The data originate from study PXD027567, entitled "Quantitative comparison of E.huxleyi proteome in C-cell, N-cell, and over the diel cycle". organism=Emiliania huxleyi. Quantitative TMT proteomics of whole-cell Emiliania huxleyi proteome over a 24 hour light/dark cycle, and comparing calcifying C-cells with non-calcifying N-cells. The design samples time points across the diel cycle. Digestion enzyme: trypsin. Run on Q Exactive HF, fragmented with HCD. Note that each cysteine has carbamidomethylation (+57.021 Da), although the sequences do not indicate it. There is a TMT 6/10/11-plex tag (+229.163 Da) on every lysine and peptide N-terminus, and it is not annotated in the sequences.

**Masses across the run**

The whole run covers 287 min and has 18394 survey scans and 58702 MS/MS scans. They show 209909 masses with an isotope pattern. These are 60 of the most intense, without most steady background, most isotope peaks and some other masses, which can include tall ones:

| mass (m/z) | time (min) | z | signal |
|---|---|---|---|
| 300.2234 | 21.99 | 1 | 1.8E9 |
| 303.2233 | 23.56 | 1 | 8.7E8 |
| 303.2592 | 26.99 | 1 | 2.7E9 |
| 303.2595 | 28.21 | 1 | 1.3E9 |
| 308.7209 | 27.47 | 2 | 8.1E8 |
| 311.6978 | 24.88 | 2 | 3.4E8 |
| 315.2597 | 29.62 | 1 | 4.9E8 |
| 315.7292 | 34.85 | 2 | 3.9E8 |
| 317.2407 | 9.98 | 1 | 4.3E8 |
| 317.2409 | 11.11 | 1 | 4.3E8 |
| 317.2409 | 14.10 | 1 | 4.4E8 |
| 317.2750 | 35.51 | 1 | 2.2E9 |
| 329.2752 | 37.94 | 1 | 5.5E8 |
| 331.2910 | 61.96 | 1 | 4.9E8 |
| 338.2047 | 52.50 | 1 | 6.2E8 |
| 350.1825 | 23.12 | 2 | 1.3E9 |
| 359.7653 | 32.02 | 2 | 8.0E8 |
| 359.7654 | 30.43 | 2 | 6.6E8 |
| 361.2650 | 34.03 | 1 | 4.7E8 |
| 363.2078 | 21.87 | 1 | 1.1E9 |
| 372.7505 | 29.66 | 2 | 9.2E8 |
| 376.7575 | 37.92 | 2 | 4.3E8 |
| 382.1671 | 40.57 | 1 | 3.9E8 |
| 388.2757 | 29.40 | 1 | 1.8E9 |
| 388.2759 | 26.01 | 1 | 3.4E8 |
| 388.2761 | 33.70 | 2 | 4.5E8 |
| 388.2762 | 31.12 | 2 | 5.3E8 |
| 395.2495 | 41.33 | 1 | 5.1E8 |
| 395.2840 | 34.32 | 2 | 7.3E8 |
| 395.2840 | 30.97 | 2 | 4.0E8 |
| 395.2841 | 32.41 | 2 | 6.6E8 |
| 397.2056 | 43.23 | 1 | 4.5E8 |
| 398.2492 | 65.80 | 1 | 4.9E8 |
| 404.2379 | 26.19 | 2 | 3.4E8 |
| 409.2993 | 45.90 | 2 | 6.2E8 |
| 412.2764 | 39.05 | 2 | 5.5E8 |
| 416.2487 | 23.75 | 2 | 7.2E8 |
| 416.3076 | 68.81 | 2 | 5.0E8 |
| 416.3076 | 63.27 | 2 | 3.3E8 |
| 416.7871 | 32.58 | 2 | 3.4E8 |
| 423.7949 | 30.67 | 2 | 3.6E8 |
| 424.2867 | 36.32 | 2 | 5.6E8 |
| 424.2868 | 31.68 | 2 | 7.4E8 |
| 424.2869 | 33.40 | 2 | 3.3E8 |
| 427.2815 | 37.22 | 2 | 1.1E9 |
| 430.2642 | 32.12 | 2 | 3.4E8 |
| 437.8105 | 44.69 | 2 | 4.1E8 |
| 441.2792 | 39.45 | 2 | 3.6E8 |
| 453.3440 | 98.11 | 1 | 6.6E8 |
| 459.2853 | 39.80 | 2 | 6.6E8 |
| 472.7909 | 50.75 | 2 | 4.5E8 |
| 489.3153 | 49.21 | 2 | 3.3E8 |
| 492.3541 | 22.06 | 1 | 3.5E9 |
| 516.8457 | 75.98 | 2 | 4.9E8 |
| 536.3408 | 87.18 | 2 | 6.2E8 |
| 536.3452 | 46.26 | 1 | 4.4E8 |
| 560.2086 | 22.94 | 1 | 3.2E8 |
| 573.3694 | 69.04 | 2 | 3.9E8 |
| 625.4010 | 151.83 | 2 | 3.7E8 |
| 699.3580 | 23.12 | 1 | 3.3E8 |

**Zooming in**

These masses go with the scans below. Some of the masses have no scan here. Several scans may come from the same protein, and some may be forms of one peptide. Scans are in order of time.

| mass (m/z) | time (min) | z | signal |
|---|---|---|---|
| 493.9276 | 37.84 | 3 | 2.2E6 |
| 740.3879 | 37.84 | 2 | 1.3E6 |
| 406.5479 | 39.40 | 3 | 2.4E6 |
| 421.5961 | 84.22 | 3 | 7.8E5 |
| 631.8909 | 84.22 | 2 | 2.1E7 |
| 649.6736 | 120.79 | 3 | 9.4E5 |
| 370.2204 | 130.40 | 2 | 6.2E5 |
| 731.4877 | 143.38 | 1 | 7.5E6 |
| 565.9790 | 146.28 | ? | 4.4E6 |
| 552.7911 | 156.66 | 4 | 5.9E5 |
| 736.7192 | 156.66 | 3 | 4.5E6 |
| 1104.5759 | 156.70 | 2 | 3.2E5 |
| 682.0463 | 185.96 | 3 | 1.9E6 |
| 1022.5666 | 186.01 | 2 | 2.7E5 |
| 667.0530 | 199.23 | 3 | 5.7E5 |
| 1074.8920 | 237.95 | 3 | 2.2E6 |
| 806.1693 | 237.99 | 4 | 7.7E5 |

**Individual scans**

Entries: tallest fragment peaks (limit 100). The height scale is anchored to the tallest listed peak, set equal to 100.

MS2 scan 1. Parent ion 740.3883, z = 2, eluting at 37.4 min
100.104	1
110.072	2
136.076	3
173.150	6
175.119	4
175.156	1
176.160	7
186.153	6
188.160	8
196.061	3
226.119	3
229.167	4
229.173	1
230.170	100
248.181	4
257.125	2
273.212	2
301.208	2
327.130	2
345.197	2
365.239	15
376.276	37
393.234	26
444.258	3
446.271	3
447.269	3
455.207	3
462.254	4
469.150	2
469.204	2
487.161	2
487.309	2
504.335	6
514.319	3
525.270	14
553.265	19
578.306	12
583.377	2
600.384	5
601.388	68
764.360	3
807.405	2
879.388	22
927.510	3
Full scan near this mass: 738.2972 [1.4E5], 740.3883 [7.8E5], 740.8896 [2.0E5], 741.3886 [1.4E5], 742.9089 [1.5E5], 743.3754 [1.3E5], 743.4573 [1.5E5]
Assigned peaks:
376.276	y1
504.335	y2
601.388	y3
927.510	y6
393.234	b1
553.265	b2
764.360	b4
879.388	b5
487.309	y2-NH3
583.377	y3-H2O
365.239	a1
525.270	a2
226.119	internal PQ
327.130	internal PND
487.161	internal CPND
136.076	imm. Y
230.170	cleaved tag
Candidates:
1. YCPNDPQK, firm
Protein: Uncharacterized protein (EMIHUDRAFT_465924, R1BA20)

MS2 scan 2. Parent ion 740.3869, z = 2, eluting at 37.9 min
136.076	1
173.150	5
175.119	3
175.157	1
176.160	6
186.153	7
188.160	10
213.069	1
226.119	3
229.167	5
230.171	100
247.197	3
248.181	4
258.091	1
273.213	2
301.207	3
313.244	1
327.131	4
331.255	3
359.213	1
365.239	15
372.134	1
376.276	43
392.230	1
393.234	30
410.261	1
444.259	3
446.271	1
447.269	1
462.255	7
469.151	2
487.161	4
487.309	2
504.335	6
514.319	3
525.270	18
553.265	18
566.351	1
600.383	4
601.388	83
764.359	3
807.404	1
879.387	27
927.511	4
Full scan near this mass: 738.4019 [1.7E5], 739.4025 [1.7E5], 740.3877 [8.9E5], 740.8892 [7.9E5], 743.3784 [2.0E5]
Same precursor as scan 1. Shared peaks include scan 1's b1, b2, b4, b5, y1, y2, y3 and y6.
Assigned peaks:
376.276	y1
504.335	y2
601.388	y3
927.511	y6
393.234	b1
553.265	b2
764.359	b4
879.387	b5
487.309	y2-NH3
365.239	a1
525.270	a2
226.119	internal PQ
258.091	internal CP
327.131	internal PND
372.134	internal CPN
487.161	internal CPND
136.076	imm. Y
230.171	cleaved tag
Candidates:
1. YCPNDPQK, firm
Protein: Uncharacterized protein (EMIHUDRAFT_465924, R1BA20)

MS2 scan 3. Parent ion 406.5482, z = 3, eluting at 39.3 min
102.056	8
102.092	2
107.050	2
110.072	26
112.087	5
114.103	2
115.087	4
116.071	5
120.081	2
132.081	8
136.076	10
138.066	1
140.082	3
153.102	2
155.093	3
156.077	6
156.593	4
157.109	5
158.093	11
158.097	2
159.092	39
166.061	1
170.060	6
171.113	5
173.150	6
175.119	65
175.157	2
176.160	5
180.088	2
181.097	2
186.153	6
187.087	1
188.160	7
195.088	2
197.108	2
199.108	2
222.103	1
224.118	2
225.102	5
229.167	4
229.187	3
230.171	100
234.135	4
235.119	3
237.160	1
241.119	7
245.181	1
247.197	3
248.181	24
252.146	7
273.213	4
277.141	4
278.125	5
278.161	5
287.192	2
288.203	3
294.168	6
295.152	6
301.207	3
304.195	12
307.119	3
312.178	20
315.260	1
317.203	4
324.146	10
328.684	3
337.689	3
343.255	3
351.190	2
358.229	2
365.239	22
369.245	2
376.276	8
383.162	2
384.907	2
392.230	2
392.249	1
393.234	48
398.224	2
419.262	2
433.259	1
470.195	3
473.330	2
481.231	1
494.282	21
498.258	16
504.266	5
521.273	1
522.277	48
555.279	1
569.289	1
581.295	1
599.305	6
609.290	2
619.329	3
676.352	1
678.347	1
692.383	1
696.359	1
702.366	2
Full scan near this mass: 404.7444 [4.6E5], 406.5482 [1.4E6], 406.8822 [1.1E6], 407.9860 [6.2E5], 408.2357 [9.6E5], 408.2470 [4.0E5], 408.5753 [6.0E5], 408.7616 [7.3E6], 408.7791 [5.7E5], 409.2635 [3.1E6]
Assigned peaks:
175.119	y1
312.178	y2
156.593	y2++
498.258	y3
599.305	y4
696.359	y5
393.234	b1
522.277	b2
619.329	b3
157.109	y1-H2O
158.093	y1-NH3
294.168	y2-H2O
295.152	y2-NH3
481.231	y3-NH3
241.119	y3-NH3++
581.295	y4-H2O
678.347	y5-H2O
504.266	b2-H2O
702.366	b4-H2O
365.239	a1
494.282	a2
171.113	internal PT-CO
181.097	internal PT-H2O
199.108	internal PT
324.146	internal WH
102.056	imm. E
110.072	imm. H
112.087	imm. R-NH3
136.076	imm. Y
159.092	imm. W
230.171	cleaved tag
Candidates:
1. YEPTWHR, firm
Protein: Uncharacterized protein (EMIHUDRAFT_465924, R1BA20)

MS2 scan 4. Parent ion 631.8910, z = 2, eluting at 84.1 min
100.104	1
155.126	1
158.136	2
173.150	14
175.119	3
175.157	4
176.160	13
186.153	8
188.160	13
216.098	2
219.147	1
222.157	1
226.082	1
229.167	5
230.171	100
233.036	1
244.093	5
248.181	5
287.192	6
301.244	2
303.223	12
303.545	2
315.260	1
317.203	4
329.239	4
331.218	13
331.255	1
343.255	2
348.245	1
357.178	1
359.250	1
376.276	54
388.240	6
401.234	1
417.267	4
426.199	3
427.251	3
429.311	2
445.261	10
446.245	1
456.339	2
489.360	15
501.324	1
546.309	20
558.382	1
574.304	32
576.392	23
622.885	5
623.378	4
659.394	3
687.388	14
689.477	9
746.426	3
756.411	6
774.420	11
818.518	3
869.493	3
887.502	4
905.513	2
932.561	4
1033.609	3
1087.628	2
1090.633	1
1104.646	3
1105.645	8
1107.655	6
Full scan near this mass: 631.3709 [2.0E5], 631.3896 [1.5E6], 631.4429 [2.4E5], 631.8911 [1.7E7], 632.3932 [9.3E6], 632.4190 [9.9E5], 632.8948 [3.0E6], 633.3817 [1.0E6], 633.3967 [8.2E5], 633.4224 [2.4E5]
Assigned peaks:
376.276	y1
489.360	y2
576.392	y3
689.477	y4
818.518	y5
932.561	y6
331.218	b1
445.261	b2
574.304	b3
687.388	b4
774.420	b5
887.502	b6
359.250	y1-NH3
558.382	y3-H2O
427.251	b2-H2O
756.411	b5-H2O
869.493	b6-H2O
303.223	a1
417.267	a2
546.309	a3
659.394	a4
746.426	a5
622.885	precursor-H2O++
623.378	precursor-NH3++
216.098	internal NE-CO
226.082	internal NE-H2O
244.093	internal NE
357.178	internal NEL
230.171	cleaved tag
Candidates:
1. TNELSIK, firm
Protein: Uncharacterized protein (EMIHUDRAFT_465924, R1BA20)

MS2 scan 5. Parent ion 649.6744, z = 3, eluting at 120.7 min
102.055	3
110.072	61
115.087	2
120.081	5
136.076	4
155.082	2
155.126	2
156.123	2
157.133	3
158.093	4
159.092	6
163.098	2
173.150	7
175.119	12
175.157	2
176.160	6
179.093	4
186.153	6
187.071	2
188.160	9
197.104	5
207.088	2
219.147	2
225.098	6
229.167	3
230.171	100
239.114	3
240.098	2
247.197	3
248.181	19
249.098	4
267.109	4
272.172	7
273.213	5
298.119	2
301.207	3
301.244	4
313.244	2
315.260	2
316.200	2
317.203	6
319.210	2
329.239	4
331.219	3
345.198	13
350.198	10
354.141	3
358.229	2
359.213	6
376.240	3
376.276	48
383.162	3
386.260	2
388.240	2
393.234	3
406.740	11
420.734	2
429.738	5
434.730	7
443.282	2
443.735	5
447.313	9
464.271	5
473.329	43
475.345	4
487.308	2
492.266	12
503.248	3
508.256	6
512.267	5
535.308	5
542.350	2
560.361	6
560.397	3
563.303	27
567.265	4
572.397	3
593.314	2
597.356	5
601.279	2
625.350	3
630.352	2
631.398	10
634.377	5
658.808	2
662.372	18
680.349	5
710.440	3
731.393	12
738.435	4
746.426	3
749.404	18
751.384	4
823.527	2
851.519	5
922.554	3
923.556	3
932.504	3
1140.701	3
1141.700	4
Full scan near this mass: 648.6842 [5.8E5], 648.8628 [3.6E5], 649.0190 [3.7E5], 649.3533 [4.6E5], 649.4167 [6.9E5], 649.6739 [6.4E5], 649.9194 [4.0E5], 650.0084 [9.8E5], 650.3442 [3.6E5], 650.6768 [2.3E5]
Assigned peaks:
376.276	y1
473.329	y2
560.361	y3
631.398	y4
316.200	y4++
746.426	y5
932.504	y6
345.198	b1
492.266	b2
563.303	b3
662.372	b4
749.404	b5
443.735	b6++
508.256	b7++
658.808	b9++
542.350	y3-H2O
272.172	y3-NH3++
731.393	b5-H2O
434.730	b6-H2O++
317.203	a1
464.271	a2
535.308	a3
634.377	a4
187.071	internal DA
197.104	internal SH-CO
207.088	internal SH-H2O
225.098	internal SH
239.114	internal HE-CO
249.098	internal HE-H2O
267.109	internal HE
354.141	internal SHE
102.055	imm. E
110.072	imm. H
120.081	imm. F
159.092	imm. W
230.171	cleaved tag
Candidates:
1. DFAVSHEWDASPK, firm
Protein: Uncharacterized protein (EMIHUDRAFT_465924, R1BA20)

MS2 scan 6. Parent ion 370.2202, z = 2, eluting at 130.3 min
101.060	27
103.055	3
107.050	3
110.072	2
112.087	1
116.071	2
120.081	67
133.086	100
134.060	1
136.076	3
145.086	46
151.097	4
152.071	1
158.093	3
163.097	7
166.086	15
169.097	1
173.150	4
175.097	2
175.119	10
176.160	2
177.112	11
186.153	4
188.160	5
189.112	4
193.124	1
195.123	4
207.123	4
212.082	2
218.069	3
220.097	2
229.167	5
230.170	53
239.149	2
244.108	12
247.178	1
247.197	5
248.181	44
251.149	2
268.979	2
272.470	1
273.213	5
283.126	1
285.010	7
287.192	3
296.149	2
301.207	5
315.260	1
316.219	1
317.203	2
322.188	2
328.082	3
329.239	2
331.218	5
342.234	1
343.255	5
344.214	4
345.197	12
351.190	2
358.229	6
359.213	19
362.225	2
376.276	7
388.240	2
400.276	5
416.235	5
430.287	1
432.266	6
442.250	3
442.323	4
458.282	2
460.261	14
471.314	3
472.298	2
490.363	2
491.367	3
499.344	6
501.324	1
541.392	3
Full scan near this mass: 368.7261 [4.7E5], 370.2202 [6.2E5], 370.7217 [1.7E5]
Assigned peaks: none
Candidates: unassigned

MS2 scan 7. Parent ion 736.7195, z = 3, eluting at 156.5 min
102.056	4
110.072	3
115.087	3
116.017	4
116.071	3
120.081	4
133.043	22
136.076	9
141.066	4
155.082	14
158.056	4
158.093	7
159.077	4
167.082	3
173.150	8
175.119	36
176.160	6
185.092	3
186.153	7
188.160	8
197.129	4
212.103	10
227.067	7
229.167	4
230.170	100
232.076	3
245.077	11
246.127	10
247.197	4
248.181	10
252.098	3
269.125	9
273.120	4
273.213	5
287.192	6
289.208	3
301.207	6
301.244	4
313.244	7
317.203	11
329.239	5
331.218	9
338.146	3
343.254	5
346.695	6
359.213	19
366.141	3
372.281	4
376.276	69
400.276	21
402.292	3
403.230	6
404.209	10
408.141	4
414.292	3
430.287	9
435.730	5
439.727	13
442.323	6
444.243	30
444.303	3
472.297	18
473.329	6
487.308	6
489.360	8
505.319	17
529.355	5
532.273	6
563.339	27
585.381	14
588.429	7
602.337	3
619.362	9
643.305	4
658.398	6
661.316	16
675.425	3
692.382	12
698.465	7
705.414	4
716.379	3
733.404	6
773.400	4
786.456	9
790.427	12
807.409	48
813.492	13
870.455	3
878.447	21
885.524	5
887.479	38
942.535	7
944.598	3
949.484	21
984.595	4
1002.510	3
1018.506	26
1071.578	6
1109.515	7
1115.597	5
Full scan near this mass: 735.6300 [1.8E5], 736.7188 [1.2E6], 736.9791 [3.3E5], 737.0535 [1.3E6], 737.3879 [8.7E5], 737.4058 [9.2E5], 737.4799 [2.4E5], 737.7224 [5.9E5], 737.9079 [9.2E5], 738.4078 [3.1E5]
Assigned peaks:
376.276	y1
505.319	y2
619.362	y3
733.404	y4
790.427	y5
887.479	y6
444.243	y6++
287.192	b1
400.276	b2
563.339	b3
692.382	b4
807.409	b5
878.447	b6
949.484	b7
1109.515	b8
487.308	y2-H2O
602.337	y3-NH3
716.379	y4-NH3
773.400	y5-NH3
870.455	y6-NH3
435.730	y6-NH3++
372.281	a2
269.125	internal PGN
408.141	internal YED
102.056	imm. E
133.043	imm. C(cam)
136.076	imm. Y
230.170	cleaved tag
Candidates:
1. GLYEDAACIVPGNNEK, firm
Protein: Uncharacterized protein (EMIHUDRAFT_465924, R1BA20)

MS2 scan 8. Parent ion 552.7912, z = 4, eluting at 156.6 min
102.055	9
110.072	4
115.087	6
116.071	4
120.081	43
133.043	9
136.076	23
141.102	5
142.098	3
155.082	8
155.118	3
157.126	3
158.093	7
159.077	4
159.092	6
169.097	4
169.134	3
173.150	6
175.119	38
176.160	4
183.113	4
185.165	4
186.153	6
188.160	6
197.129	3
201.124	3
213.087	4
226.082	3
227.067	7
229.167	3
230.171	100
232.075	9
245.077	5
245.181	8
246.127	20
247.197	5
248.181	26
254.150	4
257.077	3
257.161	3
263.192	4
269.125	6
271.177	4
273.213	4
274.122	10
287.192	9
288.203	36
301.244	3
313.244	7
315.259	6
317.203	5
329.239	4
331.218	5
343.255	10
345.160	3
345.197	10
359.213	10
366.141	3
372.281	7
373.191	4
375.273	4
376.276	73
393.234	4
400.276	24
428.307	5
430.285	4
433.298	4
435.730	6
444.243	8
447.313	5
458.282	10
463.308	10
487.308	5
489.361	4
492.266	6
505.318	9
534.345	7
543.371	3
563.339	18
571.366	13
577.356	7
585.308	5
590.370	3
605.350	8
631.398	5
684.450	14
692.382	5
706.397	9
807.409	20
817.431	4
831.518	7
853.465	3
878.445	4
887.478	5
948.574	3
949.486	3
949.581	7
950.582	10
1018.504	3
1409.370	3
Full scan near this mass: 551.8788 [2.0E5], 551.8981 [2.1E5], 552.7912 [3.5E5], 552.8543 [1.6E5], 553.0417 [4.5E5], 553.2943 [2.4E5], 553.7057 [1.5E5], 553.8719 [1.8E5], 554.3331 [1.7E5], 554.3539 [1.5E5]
Same neutral mass as scan 7, at another charge and at about the same time. Recurring here: that scan's b4, b5, b6, b7, y1, y2, y6 and y6++.
Assigned peaks:
376.276	y1
505.318	y2
887.478	y6
444.243	y6++
287.192	b1
400.276	b2
563.339	b3
692.382	b4
807.409	b5
878.445	b6
949.486	b7
487.308	y2-H2O
435.730	y6-NH3++
372.281	a2
254.150	internal VPG
269.125	internal PGN
345.160	internal ACI
373.191	internal CIV
102.055	imm. E
133.043	imm. C(cam)
136.076	imm. Y
230.171	cleaved tag
Candidates:
1. GLYEDAACIVPGNNEK, firm
Protein: Uncharacterized protein (EMIHUDRAFT_465924, R1BA20)

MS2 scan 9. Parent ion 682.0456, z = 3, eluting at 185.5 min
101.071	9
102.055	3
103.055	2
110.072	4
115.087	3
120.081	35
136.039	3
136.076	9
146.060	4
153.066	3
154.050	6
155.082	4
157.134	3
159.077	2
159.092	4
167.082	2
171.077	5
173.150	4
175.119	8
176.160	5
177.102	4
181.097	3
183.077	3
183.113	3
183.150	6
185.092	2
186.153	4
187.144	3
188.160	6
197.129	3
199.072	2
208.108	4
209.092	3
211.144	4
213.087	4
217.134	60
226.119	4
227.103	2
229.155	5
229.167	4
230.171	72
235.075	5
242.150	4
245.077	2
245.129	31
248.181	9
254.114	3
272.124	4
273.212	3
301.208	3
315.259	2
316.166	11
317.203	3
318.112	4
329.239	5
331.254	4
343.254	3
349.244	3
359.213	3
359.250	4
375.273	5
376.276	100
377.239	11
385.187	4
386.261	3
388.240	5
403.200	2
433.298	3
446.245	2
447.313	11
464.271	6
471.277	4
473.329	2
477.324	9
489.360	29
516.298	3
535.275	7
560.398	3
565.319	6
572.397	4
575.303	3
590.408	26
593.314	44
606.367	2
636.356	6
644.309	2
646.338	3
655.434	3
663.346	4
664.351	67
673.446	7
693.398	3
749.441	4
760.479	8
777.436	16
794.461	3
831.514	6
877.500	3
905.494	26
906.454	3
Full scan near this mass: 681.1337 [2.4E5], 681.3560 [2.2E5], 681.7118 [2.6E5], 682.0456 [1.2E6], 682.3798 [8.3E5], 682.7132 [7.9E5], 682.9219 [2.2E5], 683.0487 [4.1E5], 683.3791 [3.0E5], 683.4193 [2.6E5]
Assigned peaks:
376.276	y1
489.360	y2
590.408	y3
377.239	b1
464.271	b2
593.314	b3
664.351	b4
777.436	b5
905.494	b6
359.250	y1-NH3
572.397	y3-H2O
673.446	y4-CH4SO
760.479	y5-CH4SO
831.514	y6-CH4SO
877.500	y6-H2O
575.303	b3-H2O
646.338	b4-H2O
349.244	a1
565.319	a3
636.356	a4
749.441	a5
159.077	internal AS
217.134	internal PF-CO
226.119	internal QP
235.075	internal SM[+15.9949]
242.150	internal IQ
245.129	internal PF
316.166	internal PFA
403.200	internal PFAS
101.071	imm. Q
102.055	imm. E
120.081	imm. F
230.171	cleaved tag
Candidates:
1. FSEAIQPFASM[+15.9949]TIK, firm
Protein: Uncharacterized protein (EMIHUDRAFT_465924, R1BA20)

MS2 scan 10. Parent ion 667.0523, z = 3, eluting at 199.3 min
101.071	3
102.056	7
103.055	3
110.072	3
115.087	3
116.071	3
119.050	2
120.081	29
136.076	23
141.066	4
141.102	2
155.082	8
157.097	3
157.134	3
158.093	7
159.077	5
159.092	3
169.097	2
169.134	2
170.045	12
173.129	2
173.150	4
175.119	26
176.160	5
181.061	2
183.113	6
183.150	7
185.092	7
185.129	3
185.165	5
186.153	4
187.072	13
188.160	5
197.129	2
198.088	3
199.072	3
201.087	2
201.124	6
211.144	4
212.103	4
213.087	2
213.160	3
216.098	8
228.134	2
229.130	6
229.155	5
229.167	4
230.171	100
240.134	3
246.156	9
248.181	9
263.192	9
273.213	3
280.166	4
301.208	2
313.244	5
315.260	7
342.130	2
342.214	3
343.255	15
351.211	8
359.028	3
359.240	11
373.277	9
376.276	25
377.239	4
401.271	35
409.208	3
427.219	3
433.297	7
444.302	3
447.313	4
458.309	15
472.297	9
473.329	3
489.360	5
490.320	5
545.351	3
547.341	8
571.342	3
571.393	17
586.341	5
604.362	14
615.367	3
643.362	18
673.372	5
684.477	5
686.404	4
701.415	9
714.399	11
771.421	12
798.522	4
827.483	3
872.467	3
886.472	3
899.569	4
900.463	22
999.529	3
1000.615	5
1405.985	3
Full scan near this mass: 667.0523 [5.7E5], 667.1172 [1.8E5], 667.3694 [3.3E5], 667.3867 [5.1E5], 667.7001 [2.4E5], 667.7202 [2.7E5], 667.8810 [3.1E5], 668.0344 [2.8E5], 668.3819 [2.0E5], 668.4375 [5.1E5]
Assigned peaks:
175.119	y1
246.156	y2
359.240	y3
458.309	y4
571.393	y5
684.477	y6
798.522	y7
899.569	y8
1000.615	y9
343.255	b1
472.297	b2
586.341	b3
643.362	b4
714.399	b5
771.421	b6
900.463	b7
999.529	b8
158.093	y1-NH3
229.130	y2-NH3
342.214	y3-NH3
315.260	a1
444.302	a2
615.367	a4
686.404	a5
872.467	a7
102.056	imm. E
230.171	cleaved tag
Candidates:
1. IENGAGEVTTNLLVLAR, firm
Protein: SSD domain-containing protein (EMIHUDRAFT_460413, R1DUM1)

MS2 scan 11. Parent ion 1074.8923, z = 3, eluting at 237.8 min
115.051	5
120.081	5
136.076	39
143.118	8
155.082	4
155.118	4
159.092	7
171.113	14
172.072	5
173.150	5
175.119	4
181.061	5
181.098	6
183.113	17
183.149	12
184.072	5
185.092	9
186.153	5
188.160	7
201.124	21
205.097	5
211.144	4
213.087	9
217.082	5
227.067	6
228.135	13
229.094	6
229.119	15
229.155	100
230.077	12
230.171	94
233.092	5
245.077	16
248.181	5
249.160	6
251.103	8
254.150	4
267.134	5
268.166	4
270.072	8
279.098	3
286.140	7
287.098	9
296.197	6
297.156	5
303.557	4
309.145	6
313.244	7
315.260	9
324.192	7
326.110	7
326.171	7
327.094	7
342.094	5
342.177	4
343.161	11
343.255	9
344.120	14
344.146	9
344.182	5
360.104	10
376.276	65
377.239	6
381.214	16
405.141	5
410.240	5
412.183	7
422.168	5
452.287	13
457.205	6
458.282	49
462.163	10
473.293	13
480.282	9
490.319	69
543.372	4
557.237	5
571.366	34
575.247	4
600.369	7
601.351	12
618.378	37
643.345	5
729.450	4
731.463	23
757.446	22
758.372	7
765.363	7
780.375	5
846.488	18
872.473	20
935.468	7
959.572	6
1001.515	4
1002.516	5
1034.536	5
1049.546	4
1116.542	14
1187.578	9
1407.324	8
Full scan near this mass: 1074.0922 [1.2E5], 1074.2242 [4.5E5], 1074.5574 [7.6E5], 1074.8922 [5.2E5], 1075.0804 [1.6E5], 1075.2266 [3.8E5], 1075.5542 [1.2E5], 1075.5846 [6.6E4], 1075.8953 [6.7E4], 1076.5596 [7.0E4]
Assigned peaks:
376.276	y1
490.319	y2
618.378	y3
731.463	y4
846.488	y5
959.572	y6
343.255	b1
458.282	b2
571.366	b3
757.446	b4
872.473	b5
1001.515	b6
1116.542	b7
1187.578	b8
473.293	y2-NH3
600.369	y3-H2O
601.351	y3-NH3
315.260	a1
543.372	a3
729.450	a4
228.135	internal LGG
229.094	internal GGN
286.140	internal GLD
287.098	internal GND
342.094	internal DED-H2O
342.177	internal LGGN
343.161	internal GGLD
344.120	internal GGND
344.146	internal DLD
360.104	internal DED
136.076	imm. Y
159.092	imm. W
230.171	cleaved tag
1002.516	b6 isotope
Candidates:
1. IDLWDEDALGGNDYLGGLDLDLQNK isolated at M+2, firm
Protein: Uncharacterized protein (EMIHUDRAFT_465924, R1BA20)

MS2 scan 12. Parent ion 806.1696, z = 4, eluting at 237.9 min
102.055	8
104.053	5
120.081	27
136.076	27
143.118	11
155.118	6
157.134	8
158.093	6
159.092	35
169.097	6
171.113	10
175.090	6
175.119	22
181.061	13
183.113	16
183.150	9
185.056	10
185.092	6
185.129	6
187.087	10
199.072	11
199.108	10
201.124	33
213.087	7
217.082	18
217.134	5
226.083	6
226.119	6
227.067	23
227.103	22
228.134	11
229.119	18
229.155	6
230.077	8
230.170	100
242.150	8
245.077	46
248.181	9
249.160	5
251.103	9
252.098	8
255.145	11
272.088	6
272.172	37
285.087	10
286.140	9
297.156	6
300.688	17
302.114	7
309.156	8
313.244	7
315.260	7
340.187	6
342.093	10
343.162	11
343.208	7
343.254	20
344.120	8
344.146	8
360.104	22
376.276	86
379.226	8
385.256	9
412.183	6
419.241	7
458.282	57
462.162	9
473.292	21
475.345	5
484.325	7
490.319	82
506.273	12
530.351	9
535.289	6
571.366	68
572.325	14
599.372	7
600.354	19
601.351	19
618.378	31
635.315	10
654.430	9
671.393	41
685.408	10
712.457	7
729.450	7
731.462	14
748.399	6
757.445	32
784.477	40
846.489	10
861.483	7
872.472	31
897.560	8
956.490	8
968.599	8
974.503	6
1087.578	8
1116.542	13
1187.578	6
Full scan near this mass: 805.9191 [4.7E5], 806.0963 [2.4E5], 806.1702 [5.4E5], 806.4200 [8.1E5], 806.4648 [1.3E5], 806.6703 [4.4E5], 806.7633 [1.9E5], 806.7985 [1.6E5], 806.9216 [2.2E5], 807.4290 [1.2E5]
Assigned peaks:
376.276	y1
490.319	y2
618.378	y3
731.462	y4
846.489	y5
343.254	b1
458.282	b2
571.366	b3
757.445	b4
872.472	b5
1116.542	b7
1187.578	b8
473.292	y2-NH3
601.351	y3-NH3
315.260	a1
729.450	a4
228.134	internal LGG
242.150	internal ALG
286.140	internal GLD
342.093	internal DED-H2O
343.162	internal GGLD
344.120	internal GGND
344.146	internal DLD
360.104	internal DED
102.055	imm. E
136.076	imm. Y
159.092	imm. W
230.170	cleaved tag
Candidates:
1. IDLWDEDALGGNDYLGGLDLDLQNK isolated at M+1, firm
Protein: Uncharacterized protein (EMIHUDRAFT_465924, R1BA20)

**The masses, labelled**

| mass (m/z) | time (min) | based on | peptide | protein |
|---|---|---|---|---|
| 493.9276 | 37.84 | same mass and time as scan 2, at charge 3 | YCPNDPQK | Uncharacterized protein (R1BA20) |
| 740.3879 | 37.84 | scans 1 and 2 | YCPNDPQK | Uncharacterized protein (R1BA20) |
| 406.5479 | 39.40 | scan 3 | YEPTWHR | Uncharacterized protein (R1BA20) |
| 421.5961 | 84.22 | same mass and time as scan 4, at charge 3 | TNELSIK | Uncharacterized protein (R1BA20) |
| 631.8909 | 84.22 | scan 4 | TNELSIK | Uncharacterized protein (R1BA20) |
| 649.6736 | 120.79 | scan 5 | DFAVSHEWDASPK | Uncharacterized protein (R1BA20) |
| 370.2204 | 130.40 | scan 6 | unknown | - |
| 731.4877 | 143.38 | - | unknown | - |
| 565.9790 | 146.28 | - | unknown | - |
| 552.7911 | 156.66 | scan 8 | GLYEDAACIVPGNNEK | Uncharacterized protein (R1BA20) |
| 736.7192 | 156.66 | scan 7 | GLYEDAACIVPGNNEK | Uncharacterized protein (R1BA20) |
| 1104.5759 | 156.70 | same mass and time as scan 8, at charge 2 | GLYEDAACIVPGNNEK | Uncharacterized protein (R1BA20) |
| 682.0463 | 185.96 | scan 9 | FSEAIQPFASM[+15.9949]TIK | Uncharacterized protein (R1BA20) |
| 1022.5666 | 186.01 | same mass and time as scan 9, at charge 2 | FSEAIQPFASM[+15.9949]TIK | Uncharacterized protein (R1BA20) |
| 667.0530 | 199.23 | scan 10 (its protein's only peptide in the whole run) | IENGAGEVTTNLLVLAR | SSD domain-containing protein (R1DUM1) (rests on one peptide) |
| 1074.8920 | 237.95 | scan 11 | IDLWDEDALGGNDYLGGLDLDLQNK isolated at M+2 | Uncharacterized protein (R1BA20) |
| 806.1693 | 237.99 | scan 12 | IDLWDEDALGGNDYLGGLDLDLQNK isolated at M+1 | Uncharacterized protein (R1BA20) |

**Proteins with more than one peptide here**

- Scans 1, 2, 3, 4, 5, 7, 8, 9, 11 and 12: 7 peptides of Uncharacterized protein (EMIHUDRAFT_465924, R1BA20). These scans cover residues 12-49, 82-95, 119-143 and 179-191 of its 222 residues.